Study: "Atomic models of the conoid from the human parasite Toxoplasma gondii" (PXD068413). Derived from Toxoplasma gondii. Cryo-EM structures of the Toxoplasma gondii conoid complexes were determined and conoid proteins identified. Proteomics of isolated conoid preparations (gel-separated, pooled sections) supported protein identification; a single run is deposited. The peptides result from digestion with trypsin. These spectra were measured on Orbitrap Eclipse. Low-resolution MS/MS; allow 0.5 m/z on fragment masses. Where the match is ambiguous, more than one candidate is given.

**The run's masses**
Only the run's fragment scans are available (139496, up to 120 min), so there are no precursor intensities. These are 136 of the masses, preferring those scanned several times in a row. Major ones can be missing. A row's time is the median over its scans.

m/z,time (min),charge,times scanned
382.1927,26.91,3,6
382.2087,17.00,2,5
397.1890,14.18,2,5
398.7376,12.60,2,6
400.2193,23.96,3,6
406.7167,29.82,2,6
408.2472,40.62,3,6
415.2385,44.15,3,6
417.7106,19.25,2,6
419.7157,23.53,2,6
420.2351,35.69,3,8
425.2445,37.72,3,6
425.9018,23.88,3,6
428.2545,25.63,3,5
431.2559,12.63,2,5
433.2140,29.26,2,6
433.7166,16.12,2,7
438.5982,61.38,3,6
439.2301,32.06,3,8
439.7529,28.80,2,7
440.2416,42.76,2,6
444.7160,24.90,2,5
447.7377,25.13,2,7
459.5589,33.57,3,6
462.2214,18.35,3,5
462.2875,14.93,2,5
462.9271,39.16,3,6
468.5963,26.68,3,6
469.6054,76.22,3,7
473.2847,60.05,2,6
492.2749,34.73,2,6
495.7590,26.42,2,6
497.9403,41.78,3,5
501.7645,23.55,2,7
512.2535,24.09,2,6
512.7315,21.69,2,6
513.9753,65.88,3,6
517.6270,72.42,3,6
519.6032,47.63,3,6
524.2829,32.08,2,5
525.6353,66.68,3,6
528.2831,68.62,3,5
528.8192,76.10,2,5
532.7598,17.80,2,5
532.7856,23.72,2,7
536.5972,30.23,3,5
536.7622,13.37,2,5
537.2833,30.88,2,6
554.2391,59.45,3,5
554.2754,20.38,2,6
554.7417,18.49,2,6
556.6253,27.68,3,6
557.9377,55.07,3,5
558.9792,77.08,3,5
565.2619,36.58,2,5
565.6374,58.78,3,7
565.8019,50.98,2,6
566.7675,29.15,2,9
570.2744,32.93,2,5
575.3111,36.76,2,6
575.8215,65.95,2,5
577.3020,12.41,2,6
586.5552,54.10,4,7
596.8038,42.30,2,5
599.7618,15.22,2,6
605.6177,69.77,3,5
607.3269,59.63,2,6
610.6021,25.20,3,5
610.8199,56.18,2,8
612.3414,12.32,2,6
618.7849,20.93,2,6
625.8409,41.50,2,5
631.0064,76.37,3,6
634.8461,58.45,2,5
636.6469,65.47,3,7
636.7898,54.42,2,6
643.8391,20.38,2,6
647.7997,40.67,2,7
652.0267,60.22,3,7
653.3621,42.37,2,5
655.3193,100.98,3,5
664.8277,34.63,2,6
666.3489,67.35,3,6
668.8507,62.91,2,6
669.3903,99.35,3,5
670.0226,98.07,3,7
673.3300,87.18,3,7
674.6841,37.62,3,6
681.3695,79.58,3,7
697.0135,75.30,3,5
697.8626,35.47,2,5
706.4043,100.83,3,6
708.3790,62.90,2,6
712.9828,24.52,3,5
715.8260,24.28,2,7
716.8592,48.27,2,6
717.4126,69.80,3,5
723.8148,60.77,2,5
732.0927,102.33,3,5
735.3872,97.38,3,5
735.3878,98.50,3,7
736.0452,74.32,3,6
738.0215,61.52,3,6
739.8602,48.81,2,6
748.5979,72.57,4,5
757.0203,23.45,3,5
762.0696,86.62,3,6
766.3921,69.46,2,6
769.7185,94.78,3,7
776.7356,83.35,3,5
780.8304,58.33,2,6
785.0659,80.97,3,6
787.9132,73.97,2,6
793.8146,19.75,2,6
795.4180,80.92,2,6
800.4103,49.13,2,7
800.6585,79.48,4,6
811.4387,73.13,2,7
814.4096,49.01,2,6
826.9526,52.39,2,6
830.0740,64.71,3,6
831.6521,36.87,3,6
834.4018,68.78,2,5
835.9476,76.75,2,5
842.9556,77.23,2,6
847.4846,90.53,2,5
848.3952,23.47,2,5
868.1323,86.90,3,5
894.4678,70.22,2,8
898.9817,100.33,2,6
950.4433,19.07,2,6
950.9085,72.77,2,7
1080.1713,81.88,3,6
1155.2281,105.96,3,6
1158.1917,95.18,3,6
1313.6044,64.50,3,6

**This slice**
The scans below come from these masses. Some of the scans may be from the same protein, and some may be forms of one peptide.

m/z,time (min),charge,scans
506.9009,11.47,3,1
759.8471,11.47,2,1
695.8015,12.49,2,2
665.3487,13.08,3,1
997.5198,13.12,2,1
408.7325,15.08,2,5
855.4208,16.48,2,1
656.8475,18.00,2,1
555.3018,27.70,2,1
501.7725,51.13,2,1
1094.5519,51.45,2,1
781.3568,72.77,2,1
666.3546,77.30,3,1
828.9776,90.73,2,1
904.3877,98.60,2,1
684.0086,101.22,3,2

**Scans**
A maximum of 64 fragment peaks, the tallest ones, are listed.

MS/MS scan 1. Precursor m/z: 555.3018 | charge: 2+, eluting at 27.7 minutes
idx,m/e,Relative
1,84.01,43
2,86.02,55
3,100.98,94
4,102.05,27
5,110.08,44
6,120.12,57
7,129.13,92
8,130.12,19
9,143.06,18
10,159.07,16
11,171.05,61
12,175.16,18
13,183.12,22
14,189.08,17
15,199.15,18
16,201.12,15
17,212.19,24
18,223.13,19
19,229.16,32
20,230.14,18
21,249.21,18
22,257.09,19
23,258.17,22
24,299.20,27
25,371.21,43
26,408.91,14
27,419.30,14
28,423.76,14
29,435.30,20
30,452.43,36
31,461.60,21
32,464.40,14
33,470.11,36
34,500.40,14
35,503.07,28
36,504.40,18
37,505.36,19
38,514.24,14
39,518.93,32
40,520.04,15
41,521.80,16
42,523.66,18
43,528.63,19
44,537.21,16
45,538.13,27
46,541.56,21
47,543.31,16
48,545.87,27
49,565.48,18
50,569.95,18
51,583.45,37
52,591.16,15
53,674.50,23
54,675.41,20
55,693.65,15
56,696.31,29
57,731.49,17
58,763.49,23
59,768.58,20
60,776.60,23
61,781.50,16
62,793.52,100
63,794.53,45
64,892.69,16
Assignment: STQPLLVNHT
Confidence: high
Competing matches: none close
Protein: Transmembrane protein (TGME49_205690, S8F8R1)
Fragment ions:
Imm-L/I 86.02
Imm-H 110.08
y1 120.12
b2-H2O 171.05
b2 189.08
y2 257.09
b3-H2O 299.20
y3 371.21
y4 470.11
y5 583.45
y6 696.31
y7 793.52
y7 iso1 794.53

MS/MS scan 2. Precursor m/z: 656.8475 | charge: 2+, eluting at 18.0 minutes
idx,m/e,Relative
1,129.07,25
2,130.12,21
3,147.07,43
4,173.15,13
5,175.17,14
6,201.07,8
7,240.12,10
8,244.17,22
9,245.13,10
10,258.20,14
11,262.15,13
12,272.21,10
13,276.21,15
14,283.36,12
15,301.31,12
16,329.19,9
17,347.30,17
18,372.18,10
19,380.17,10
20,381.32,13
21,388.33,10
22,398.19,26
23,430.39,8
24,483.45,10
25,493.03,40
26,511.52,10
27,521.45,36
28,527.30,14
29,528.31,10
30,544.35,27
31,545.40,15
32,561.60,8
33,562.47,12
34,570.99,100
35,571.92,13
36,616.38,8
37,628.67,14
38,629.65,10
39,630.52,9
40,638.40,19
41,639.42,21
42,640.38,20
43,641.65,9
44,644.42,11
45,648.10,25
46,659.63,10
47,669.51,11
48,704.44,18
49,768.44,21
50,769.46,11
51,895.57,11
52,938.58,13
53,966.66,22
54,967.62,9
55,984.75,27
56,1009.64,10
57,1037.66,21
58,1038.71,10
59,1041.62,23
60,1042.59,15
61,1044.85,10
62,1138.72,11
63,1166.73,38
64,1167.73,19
Assignment: GDVGPSRPSLAEK
Confidence: high
Competing matches: none close
Protein: Elongation of fatty acids protein (TGME49_242380, S8F9W9)
Fragment ions:
y1 147.07
b2 173.15
a3 244.17
y2-H2O 258.20
b3 272.21
y2 276.21
a4 301.31
b4 329.19
y3 347.30
y9++ 493.03
y10++ 521.45
y11++ 570.99
y12++ 628.67
y6 644.42
precursor-H2O++ 648.10
b7 669.51
b10 966.66
b10 iso1 967.62
y9 984.75
b11 1037.66
b11 iso1 1038.71
y10 1041.62
y10 iso1 1042.59
b12 1166.73
b12 iso1 1167.73

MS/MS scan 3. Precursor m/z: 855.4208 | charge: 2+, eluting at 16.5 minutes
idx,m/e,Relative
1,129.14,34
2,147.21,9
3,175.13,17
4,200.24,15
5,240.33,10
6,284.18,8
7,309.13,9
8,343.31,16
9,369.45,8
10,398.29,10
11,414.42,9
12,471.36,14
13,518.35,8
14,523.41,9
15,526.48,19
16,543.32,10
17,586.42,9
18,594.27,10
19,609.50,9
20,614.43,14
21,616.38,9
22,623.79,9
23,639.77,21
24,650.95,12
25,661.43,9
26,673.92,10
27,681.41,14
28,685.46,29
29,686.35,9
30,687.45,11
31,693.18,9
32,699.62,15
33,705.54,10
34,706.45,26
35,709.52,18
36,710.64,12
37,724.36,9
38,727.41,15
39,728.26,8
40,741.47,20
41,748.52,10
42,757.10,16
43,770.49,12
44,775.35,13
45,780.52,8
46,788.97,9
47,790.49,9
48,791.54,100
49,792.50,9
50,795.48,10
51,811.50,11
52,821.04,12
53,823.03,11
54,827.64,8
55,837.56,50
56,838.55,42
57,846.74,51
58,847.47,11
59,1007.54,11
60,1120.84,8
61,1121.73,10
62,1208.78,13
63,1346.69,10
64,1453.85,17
Assignment: QQSASSGSYEVDKPVK
Confidence: high
Competing matches: none close
Protein: Elongation of fatty acids protein (TGME49_242380, S8F9W9)
Fragment ions:
y1-H2O 129.14
y1 147.21
y3 343.31
b4-NH3 398.29
y4 471.36
y5 586.42
y6 685.46
y6 iso1 686.35
y14++ 727.41
y15++ 791.54
precursor-H2O++ 846.74
b10-H2O 1007.54
y10 1121.73
y11 1208.78
y14 1453.85

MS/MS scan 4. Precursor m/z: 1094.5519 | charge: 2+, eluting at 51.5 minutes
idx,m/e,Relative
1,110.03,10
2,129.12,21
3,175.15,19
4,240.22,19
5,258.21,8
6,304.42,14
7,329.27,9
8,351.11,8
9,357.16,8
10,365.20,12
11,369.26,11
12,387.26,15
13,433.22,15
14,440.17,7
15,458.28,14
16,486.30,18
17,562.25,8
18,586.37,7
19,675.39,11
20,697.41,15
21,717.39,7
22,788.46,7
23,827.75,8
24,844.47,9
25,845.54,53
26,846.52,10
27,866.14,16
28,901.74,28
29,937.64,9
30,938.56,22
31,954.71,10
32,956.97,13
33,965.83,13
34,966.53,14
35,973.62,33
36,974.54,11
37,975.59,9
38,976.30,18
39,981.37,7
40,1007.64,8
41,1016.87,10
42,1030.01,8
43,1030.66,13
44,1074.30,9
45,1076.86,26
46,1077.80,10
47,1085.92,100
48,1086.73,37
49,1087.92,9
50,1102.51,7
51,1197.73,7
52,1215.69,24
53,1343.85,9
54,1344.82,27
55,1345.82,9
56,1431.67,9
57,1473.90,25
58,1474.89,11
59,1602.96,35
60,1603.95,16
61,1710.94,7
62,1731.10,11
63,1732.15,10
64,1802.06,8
Assignment: none found

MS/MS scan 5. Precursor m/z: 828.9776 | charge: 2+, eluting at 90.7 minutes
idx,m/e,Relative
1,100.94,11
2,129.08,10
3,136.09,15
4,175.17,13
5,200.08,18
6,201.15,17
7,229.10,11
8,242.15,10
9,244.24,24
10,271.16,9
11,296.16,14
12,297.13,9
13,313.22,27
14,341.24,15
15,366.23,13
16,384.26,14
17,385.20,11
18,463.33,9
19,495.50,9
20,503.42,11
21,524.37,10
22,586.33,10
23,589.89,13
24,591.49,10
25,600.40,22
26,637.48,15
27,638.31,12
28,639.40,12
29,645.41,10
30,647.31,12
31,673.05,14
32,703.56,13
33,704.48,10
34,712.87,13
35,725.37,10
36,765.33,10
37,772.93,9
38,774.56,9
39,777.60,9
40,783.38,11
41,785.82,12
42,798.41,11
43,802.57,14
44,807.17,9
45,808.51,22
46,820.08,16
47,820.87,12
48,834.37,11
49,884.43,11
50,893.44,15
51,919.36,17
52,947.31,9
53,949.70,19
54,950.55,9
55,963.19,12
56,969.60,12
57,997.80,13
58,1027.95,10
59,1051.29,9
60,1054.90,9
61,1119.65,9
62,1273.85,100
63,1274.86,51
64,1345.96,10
Assignment: QALAPGGLFVLSTLNR
Confidence: high
Competing matches: none close
Protein: Ubiquinone biosynthesis O-methyltransferase, mitochondrial (TGME49_266850, S8GGN6)
Fragment ions:
y1 175.17
b2 200.08
y2-H2O 271.16
b3-NH3 296.16
b3 313.22
b4-H2O 366.23
b4 384.26
b5-H2O 463.33
y4 503.42
y12++ 637.48
y13++ 673.05
y6 703.56
y7 802.57
precursor-H2O++ 820.08
y8 949.70
y8 iso1 950.55
y10 1119.65
y12 1273.85
y12 iso1 1274.86

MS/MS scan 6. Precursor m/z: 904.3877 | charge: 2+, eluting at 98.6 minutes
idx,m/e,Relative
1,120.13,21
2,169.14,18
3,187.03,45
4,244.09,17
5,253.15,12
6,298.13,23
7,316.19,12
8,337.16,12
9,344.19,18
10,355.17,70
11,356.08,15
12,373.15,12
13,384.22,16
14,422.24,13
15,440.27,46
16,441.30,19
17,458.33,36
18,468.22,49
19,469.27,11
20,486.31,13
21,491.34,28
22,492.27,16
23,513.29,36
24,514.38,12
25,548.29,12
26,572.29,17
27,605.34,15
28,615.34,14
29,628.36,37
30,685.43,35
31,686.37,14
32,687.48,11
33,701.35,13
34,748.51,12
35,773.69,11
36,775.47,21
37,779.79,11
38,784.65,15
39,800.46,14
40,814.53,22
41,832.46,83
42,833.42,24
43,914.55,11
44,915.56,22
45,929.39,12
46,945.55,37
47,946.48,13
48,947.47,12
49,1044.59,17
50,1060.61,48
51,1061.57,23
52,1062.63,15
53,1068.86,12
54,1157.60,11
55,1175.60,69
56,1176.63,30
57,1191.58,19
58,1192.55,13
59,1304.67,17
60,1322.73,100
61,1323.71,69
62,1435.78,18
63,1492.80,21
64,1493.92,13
Assignment: EGEGLFDDLGFDHDEL
Confidence: high
Competing matches: none close
Protein: MIR domain-containing protein (TGME49_228630, S8GFY7)
Fragment ions:
Imm-F 120.13
b2-H2O 169.14
b2 187.03
b3-H2O 298.13
b3 316.19
b4-H2O 355.17
b4-H2O iso1 356.08
b4 373.15
a5 458.33
b5-H2O 468.22
b5-H2O iso1 469.27
b5 486.31
y4 513.29
y4 iso1 514.38
a6 605.34
b6-H2O 615.34
y5 628.36
b7 748.51
y6 775.47
y7-H2O 814.53
y7 832.46
y7 iso1 833.42
y8 945.55
y8 iso1 946.48
y9 1060.61
y9 iso1 1061.57
y10-H2O 1157.60
y10 1175.60
y10 iso1 1176.63
y11-H2O 1304.67
y11 1322.73
y11 iso1 1323.71
y12 1435.78
y13 1492.80
y13 iso1 1493.92

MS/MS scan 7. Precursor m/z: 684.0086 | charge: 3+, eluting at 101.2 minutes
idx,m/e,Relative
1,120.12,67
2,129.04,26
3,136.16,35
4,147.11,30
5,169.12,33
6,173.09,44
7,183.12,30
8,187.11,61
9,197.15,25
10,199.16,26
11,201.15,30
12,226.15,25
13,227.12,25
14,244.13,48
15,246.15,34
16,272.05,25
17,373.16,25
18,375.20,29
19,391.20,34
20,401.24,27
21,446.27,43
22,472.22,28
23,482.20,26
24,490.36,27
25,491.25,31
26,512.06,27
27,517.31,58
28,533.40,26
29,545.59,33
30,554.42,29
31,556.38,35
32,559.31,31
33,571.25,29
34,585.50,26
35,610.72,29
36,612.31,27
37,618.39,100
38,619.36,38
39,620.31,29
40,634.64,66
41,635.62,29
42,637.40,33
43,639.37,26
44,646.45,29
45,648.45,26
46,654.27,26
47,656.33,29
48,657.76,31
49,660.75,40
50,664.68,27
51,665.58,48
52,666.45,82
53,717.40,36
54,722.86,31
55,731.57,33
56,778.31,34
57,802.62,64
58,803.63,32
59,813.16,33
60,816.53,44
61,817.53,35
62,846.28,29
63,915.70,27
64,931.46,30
Assignment: DGAFVTGLDAATEAITAAEAR
Confidence: high
Competing matches: none close
Protein: Ubiquinone biosynthesis O-methyltransferase, mitochondrial (TGME49_266850, S8GGN6)
Fragment ions:
Imm-F 120.12
b2 173.09
b3-H2O 226.15
b3 244.13
y2 246.15
b4-H2O 373.16
y3 375.20
b4 391.20
y4 446.27
b5-H2O 472.22
b5 490.36
y5 517.31
y6 618.39
y6 iso1 619.36
b7 648.45
b14++ 660.75
y7 731.57
y8 802.62
y8 iso1 803.63
y9 931.46

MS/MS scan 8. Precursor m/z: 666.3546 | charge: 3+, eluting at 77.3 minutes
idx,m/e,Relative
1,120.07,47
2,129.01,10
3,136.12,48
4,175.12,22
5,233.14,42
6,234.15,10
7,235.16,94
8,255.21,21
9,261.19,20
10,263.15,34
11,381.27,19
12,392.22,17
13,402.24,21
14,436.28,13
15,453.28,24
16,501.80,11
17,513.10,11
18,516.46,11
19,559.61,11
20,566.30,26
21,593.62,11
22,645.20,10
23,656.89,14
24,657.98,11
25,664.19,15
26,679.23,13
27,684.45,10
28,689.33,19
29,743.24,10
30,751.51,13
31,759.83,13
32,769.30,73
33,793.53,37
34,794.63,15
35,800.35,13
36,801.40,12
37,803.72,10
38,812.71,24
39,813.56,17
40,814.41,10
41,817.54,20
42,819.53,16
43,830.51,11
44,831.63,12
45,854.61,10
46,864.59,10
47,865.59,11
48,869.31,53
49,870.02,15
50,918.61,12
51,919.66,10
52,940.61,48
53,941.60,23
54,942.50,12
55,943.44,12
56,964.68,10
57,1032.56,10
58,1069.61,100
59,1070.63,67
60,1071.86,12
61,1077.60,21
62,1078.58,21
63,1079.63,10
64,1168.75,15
Assignment: FILSPLFTHQEPVESPR
Confidence: high
Competing matches: none close
Protein: Palmitoyltransferase (TGME49_269150, S8G9A9)
Fragment ions:
Imm-F 120.07
y1 175.12
a2 233.14
y2-NH3 255.21
b2 261.19
y13+++ 513.10
y11++ 664.19
y6 684.45
y13++ 769.30
y14++ 812.71
b15-H2O++ 854.61
y15++ 869.31
y9 1078.58
y9 iso1 1079.63

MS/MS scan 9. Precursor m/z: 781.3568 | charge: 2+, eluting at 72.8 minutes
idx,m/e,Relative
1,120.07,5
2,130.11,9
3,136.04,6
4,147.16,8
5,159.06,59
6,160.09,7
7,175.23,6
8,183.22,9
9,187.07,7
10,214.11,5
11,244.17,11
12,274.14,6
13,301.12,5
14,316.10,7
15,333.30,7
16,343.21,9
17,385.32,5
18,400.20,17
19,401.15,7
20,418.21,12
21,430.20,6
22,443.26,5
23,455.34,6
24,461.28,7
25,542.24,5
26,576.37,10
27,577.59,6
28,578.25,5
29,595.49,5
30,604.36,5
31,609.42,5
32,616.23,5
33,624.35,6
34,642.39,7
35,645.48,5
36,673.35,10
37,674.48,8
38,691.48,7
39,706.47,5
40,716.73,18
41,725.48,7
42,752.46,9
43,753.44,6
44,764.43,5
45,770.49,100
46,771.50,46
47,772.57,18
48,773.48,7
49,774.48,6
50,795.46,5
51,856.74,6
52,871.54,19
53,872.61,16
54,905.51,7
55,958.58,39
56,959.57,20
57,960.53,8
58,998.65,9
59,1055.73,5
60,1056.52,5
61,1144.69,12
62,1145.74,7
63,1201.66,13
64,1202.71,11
Assignment: SSWGWSTPPDQWK
Confidence: high
Competing matches: none close
Protein: MIR domain-containing protein (TGME49_228630, S8GFY7)
Fragment ions:
y1-NH3 130.11
y1 or a2 147.16
Imm-W 159.06
b2 175.23
b3-H2O 343.21
b4-H2O 400.20
b4 418.21
y3-H2O 443.26
y3 461.28
y4 576.37
b5 604.36
y5 or b6-H2O 673.35
b6 691.48
y6-H2O 752.46
a7 764.43
y6 770.49
y6 iso1 771.50
y7 871.54
y8 958.58
y8 iso1 959.57
y9 1144.69
y9 iso1 1145.74
y10 1201.66
y10 iso1 1202.71

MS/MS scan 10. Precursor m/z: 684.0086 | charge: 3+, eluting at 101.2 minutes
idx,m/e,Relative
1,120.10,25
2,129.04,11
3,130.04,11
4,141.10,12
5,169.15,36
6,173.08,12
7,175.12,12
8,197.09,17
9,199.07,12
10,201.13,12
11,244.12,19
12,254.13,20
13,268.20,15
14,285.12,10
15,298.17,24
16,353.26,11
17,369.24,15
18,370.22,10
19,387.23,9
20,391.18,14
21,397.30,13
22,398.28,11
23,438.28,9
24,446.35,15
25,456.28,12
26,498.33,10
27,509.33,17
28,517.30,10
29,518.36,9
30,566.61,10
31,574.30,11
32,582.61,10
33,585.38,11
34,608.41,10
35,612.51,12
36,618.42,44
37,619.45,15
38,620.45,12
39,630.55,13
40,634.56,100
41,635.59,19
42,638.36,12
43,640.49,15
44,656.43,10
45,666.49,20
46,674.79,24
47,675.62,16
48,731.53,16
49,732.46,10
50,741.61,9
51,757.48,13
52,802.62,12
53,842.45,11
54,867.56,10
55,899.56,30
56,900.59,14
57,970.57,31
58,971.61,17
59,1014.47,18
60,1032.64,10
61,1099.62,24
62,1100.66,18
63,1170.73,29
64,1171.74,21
The same precursor as scan 7 and at about the same time. The peaks in common include scan 7's b2, b3, b4, y4, y5, y6, y7 and y8.
Assignment: DGAFVTGLDAATEAITAAEAR
Confidence: high
Competing matches: none close
Protein: Ubiquinone biosynthesis O-methyltransferase, mitochondrial (TGME49_266850, S8GGN6)
Fragment ions:
Imm-F 120.10
b2 173.08
y1 175.12
b3 244.12
b4 391.18
y4 446.35
y5 517.30
y6 618.42
y6 iso1 619.45
y7 731.53
y7 iso1 732.46
y8 802.62
y10 1032.64

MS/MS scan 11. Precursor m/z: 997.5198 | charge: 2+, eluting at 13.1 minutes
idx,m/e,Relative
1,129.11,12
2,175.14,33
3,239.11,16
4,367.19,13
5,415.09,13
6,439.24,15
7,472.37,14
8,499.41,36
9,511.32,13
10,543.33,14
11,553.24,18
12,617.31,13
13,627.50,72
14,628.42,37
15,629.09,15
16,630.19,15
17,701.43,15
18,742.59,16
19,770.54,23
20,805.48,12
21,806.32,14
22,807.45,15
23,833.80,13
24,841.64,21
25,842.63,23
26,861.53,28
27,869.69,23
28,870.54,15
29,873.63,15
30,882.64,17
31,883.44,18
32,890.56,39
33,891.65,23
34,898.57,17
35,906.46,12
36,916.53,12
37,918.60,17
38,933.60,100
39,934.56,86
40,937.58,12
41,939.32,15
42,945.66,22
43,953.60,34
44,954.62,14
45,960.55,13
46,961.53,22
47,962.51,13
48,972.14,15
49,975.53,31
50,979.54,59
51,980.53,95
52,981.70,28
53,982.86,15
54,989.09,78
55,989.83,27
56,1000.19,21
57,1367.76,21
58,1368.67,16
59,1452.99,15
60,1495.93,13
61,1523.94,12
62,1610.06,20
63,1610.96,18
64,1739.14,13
Relative to scan 3, the neutral mass is about 284.20 Da heavier. Moved by the same mass, divided by the ion's charge: that scan's y3 to 627.50 (y5 here), y14++ to 869.69 (y16++ here), y15++ to 933.60 (y17++ here).
Assignment: KQQSASSGSYEVDKPVKR
Confidence: high
Competing matches: none close
Protein: Elongation of fatty acids protein (TGME49_242380, S8F9W9)
Fragment ions:
y1 175.14
b4 472.37
y4 499.41
b5 543.33
y5 627.50
y5 iso1 628.42
y6 742.59
y15++ 805.48
y7 841.64
b9 861.53
y16++ 869.69
y17++ 933.60
y8-NH3 953.60
y8-NH3 iso1 954.62
b13 1367.76
b13 iso1 1368.67
b14 1495.93
y15 1610.06
y15 iso1 1610.96

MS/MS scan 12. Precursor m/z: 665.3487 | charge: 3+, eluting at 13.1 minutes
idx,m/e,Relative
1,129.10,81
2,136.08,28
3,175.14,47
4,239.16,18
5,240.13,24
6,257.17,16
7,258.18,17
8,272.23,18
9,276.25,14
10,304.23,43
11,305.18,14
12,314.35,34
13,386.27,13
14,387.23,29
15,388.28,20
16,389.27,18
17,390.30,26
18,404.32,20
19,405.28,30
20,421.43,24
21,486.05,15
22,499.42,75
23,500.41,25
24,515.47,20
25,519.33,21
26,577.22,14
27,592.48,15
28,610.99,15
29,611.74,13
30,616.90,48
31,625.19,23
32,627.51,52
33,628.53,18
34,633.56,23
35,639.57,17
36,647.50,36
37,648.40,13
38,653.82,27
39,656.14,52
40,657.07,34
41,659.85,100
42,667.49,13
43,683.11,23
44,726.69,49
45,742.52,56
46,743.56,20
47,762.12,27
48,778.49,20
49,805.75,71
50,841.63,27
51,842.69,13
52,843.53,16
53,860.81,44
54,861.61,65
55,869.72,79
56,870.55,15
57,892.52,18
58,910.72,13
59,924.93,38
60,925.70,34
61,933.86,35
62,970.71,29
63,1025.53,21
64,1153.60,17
The same neutral mass as scan 11, at another charge and at about the same time. The peaks in common include scan 11's y1, y4, y5, y6, y7, y15++, y16++ and y17++.
Assignment: KQQSASSGSYEVDKPVKR
Confidence: high
Competing matches: none close
Protein: Elongation of fatty acids protein (TGME49_242380, S8F9W9)
Fragment ions:
b2++ 129.10
Imm-Y 136.08
y1 175.14
b2-H2O 239.16
b2 257.17
b5++ 272.23
y5++ 314.35
y7++ 421.43
y8++ 486.05
y4 499.42
y4 iso1 500.41
b11++ 577.22
y10++ 610.99
y5 627.51
y5 iso1 628.53
y11++ 639.57
y12++ 683.11
y13++ 726.69
y6 742.52
y6 iso1 743.56
y14++ 762.12
y15++ 805.75
y7 841.63
y7 iso1 842.69
b9 861.61
y16++ 869.72
b17++ 910.72
y17++ 933.86
y8 970.71
b11 1153.60

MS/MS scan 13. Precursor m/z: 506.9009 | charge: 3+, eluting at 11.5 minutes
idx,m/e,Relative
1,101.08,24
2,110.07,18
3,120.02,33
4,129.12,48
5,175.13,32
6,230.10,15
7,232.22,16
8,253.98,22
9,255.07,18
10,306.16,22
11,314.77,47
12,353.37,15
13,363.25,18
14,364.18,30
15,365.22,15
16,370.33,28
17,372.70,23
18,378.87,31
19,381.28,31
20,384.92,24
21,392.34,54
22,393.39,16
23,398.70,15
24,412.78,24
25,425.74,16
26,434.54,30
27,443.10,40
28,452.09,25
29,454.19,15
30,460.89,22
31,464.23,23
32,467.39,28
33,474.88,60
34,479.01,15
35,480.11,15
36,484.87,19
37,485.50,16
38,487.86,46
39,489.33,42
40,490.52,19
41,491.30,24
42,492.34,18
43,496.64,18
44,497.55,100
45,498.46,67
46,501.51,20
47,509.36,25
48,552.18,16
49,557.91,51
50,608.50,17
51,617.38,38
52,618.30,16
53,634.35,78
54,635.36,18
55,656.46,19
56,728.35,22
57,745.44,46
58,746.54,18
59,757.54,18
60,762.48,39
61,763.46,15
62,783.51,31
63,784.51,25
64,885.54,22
Assignment: KDHQFTQQNC(cam)GR
Confidence: high
Competing matches: none close
Protein: MIR domain-containing protein (TGME49_228630, S8GFY7)
Fragment ions:
Imm-H 110.07
Imm-F 120.02
y1 175.13
y2 232.22
a3 353.37
b3-H2O 363.25
b3 381.28
y3 392.34
y3 iso1 393.39
b4-H2O 491.30
b4 509.36
y5 634.35
y5 iso1 635.36
b5 656.46
b6 757.54
y6 762.48
y6 iso1 763.46
b7 885.54

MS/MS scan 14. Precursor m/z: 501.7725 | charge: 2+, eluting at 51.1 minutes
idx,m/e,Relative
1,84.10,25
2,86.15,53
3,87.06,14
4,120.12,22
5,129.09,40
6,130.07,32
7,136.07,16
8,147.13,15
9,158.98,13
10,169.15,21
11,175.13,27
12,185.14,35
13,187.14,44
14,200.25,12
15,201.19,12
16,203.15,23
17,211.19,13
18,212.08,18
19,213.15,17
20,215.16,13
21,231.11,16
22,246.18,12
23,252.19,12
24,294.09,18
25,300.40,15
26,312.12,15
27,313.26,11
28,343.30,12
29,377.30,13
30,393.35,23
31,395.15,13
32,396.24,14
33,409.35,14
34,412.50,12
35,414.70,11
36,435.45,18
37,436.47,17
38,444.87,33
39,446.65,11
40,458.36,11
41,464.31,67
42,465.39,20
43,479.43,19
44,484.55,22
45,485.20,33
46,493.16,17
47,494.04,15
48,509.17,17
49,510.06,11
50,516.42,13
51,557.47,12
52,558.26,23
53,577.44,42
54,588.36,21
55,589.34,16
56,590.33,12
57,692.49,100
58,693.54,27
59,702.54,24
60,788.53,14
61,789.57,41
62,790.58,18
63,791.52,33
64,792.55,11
Assignment: NPVDIAFAR
Confidence: high
Competing matches: none close
Protein: Transmembrane protein (TGME49_205690, S8F8R1)
Fragment ions:
Imm-L/I 86.15
Imm-F 120.12
y1 175.13
b2 212.08
y2 246.18
y3 393.35
y8++ 444.87
y4 464.31
y4 iso1 465.39
y5 577.44
y6 692.49
y6 iso1 693.54
y7 791.52
y7 iso1 792.55

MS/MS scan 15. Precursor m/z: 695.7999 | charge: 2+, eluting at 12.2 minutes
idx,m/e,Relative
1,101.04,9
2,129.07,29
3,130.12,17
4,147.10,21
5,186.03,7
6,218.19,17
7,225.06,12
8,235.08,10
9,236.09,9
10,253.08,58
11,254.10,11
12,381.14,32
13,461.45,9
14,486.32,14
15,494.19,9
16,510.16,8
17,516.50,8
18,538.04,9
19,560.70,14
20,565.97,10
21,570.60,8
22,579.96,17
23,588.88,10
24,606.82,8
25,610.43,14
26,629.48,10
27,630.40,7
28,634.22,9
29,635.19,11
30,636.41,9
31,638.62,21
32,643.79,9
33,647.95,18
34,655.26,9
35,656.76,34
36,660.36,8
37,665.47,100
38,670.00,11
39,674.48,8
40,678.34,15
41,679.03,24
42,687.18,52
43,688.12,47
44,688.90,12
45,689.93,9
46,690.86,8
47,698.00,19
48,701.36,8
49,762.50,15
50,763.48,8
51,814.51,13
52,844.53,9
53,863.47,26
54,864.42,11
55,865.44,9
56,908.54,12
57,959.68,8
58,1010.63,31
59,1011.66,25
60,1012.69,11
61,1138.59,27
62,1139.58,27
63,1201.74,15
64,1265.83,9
Against scan 13, the neutral mass is about 128.10 Da lighter. Shared peaks include scan 13's y5 and y6. Moved by the same mass: scan 13's b3 to 253.08 (b2 here), b4 to 381.14 (b3 here).
Assignment: DHQFTQQNC(cam)GR
Confidence: high
Competing matches: none close
Protein: MIR domain-containing protein (TGME49_228630, S8GFY7)
Fragment ions:
a2 225.06
b2-H2O 235.08
b2 253.08
b3 381.14
b4-H2O 510.16
b5 or y10-H2O++ 629.48
y5 634.22
y10++ 638.62
precursor-H2O++ 687.18
y6 762.50
y6 iso1 763.48
y7 863.47
y7 iso1 864.42
y8 1010.63
y8 iso1 1011.66
y9 1138.59

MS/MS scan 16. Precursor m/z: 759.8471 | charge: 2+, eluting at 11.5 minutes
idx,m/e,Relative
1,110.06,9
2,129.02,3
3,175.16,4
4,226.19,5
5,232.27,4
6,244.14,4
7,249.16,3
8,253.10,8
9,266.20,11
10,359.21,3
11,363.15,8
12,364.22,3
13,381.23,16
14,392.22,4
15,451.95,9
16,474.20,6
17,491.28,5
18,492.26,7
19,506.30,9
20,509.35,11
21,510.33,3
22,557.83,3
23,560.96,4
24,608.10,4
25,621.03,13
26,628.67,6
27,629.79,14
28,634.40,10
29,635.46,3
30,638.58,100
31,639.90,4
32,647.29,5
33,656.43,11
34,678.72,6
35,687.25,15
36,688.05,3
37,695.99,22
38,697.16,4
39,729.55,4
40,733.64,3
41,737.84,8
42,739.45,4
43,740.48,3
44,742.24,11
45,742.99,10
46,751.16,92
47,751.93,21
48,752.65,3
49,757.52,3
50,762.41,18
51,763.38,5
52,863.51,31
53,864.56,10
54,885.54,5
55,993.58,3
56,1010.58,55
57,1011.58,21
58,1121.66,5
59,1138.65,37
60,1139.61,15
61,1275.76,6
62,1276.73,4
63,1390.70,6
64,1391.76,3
The same neutral mass as scan 13, in a different charge state and at about the same time. The peaks in common include that scan's b5, b6, b7, y1, y2, y3, y5 and y6.
Assignment: KDHQFTQQNC(cam)GR
Confidence: high
Competing matches: none close
Protein: MIR domain-containing protein (TGME49_228630, S8GFY7)
Fragment ions:
Imm-H 110.06
y1 175.16
b2-H2O 226.19
y2 232.27
b2 244.14
b3-H2O 363.15
b3 381.23
y3 392.22
b4-H2O 491.28
b4-NH3 492.26
y4 506.30
b4 509.35
b4 iso1 510.33
y5 634.40
y5 iso1 635.46
y10++ 638.58
b5 656.43
y11++ 695.99
a6 729.55
b6-H2O 739.45
precursor-H2O++ 751.16
b6 757.52
y6 762.41
y6 iso1 763.38
y7 863.51
y7 iso1 864.56
b7 885.54
y8-NH3 993.58
y8 1010.58
y8 iso1 1011.58
y9-NH3 1121.66
y9 1138.65
y9 iso1 1139.61
y10 1275.76
y10 iso1 1276.73
y11 1390.70
y11 iso1 1391.76

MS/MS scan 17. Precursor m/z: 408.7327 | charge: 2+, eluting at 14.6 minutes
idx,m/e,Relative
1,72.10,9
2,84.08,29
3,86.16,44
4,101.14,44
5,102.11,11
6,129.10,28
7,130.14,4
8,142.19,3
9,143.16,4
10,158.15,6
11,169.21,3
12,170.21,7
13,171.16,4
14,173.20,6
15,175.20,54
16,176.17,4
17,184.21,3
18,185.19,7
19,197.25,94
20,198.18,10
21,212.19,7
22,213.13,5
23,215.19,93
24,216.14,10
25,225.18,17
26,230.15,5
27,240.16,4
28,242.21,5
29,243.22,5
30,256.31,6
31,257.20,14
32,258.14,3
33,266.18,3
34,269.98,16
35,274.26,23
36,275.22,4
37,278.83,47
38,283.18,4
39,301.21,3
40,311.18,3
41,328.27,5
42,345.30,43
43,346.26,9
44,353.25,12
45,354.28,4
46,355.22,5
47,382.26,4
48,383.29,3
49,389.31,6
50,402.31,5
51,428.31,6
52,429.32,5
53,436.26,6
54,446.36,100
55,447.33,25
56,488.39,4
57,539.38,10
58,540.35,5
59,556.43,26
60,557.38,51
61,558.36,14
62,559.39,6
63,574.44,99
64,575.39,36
Assignment: unidentified

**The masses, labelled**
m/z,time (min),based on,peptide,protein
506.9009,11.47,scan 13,KDHQFTQQNC(cam)GR,MIR domain-containing protein (S8GFY7)
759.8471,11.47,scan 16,KDHQFTQQNC(cam)GR,MIR domain-containing protein (S8GFY7)
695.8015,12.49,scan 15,DHQFTQQNC(cam)GR,MIR domain-containing protein (S8GFY7)
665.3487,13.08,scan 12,KQQSASSGSYEVDKPVKR,Elongation of fatty acids protein (S8F9W9)
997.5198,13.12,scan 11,KQQSASSGSYEVDKPVKR,Elongation of fatty acids protein (S8F9W9)
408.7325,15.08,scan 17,unknown,-
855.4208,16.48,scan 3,QQSASSGSYEVDKPVK,Elongation of fatty acids protein (S8F9W9)
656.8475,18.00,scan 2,GDVGPSRPSLAEK,Elongation of fatty acids protein (S8F9W9)
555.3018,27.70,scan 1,STQPLLVNHT,Transmembrane protein (S8F8R1)
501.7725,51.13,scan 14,NPVDIAFAR,Transmembrane protein (S8F8R1)
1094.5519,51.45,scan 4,unknown,-
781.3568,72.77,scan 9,SSWGWSTPPDQWK,MIR domain-containing protein (S8GFY7)
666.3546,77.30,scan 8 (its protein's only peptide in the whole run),FILSPLFTHQEPVESPR,Palmitoyltransferase (S8G9A9) (rests on one peptide)
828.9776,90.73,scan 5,QALAPGGLFVLSTLNR,"Ubiquinone biosynthesis O-methyltransferase, mitochondrial (S8GGN6)"
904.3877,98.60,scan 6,EGEGLFDDLGFDHDEL,MIR domain-containing protein (S8GFY7)
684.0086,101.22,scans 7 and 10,DGAFVTGLDAATEAITAAEAR,"Ubiquinone biosynthesis O-methyltransferase, mitochondrial (S8GGN6)"

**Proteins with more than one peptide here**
- Scans 1 and 14: 2 peptides of Transmembrane protein (TGME49_205690, S8F8R1). These scans cover residues 357-365 and 400-409 of its 409 residues.
- Scans 2, 3, 11 and 12: 3 peptides of Elongation of fatty acids protein (TGME49_242380, S8F9W9). These scans cover residues 95-125 of its 350 residues.
- Scans 5, 7 and 10: 2 peptides of Ubiquinone biosynthesis O-methyltransferase, mitochondrial (TGME49_266850, S8GGN6). These scans cover residues 304-324 and 402-417 of its 495 residues.
- Scans 6, 9, 13, 15 and 16: 4 peptides of MIR domain-containing protein (TGME49_228630, S8GFY7). These scans cover residues 261-272, 291-303 and 313-328 of its 328 residues.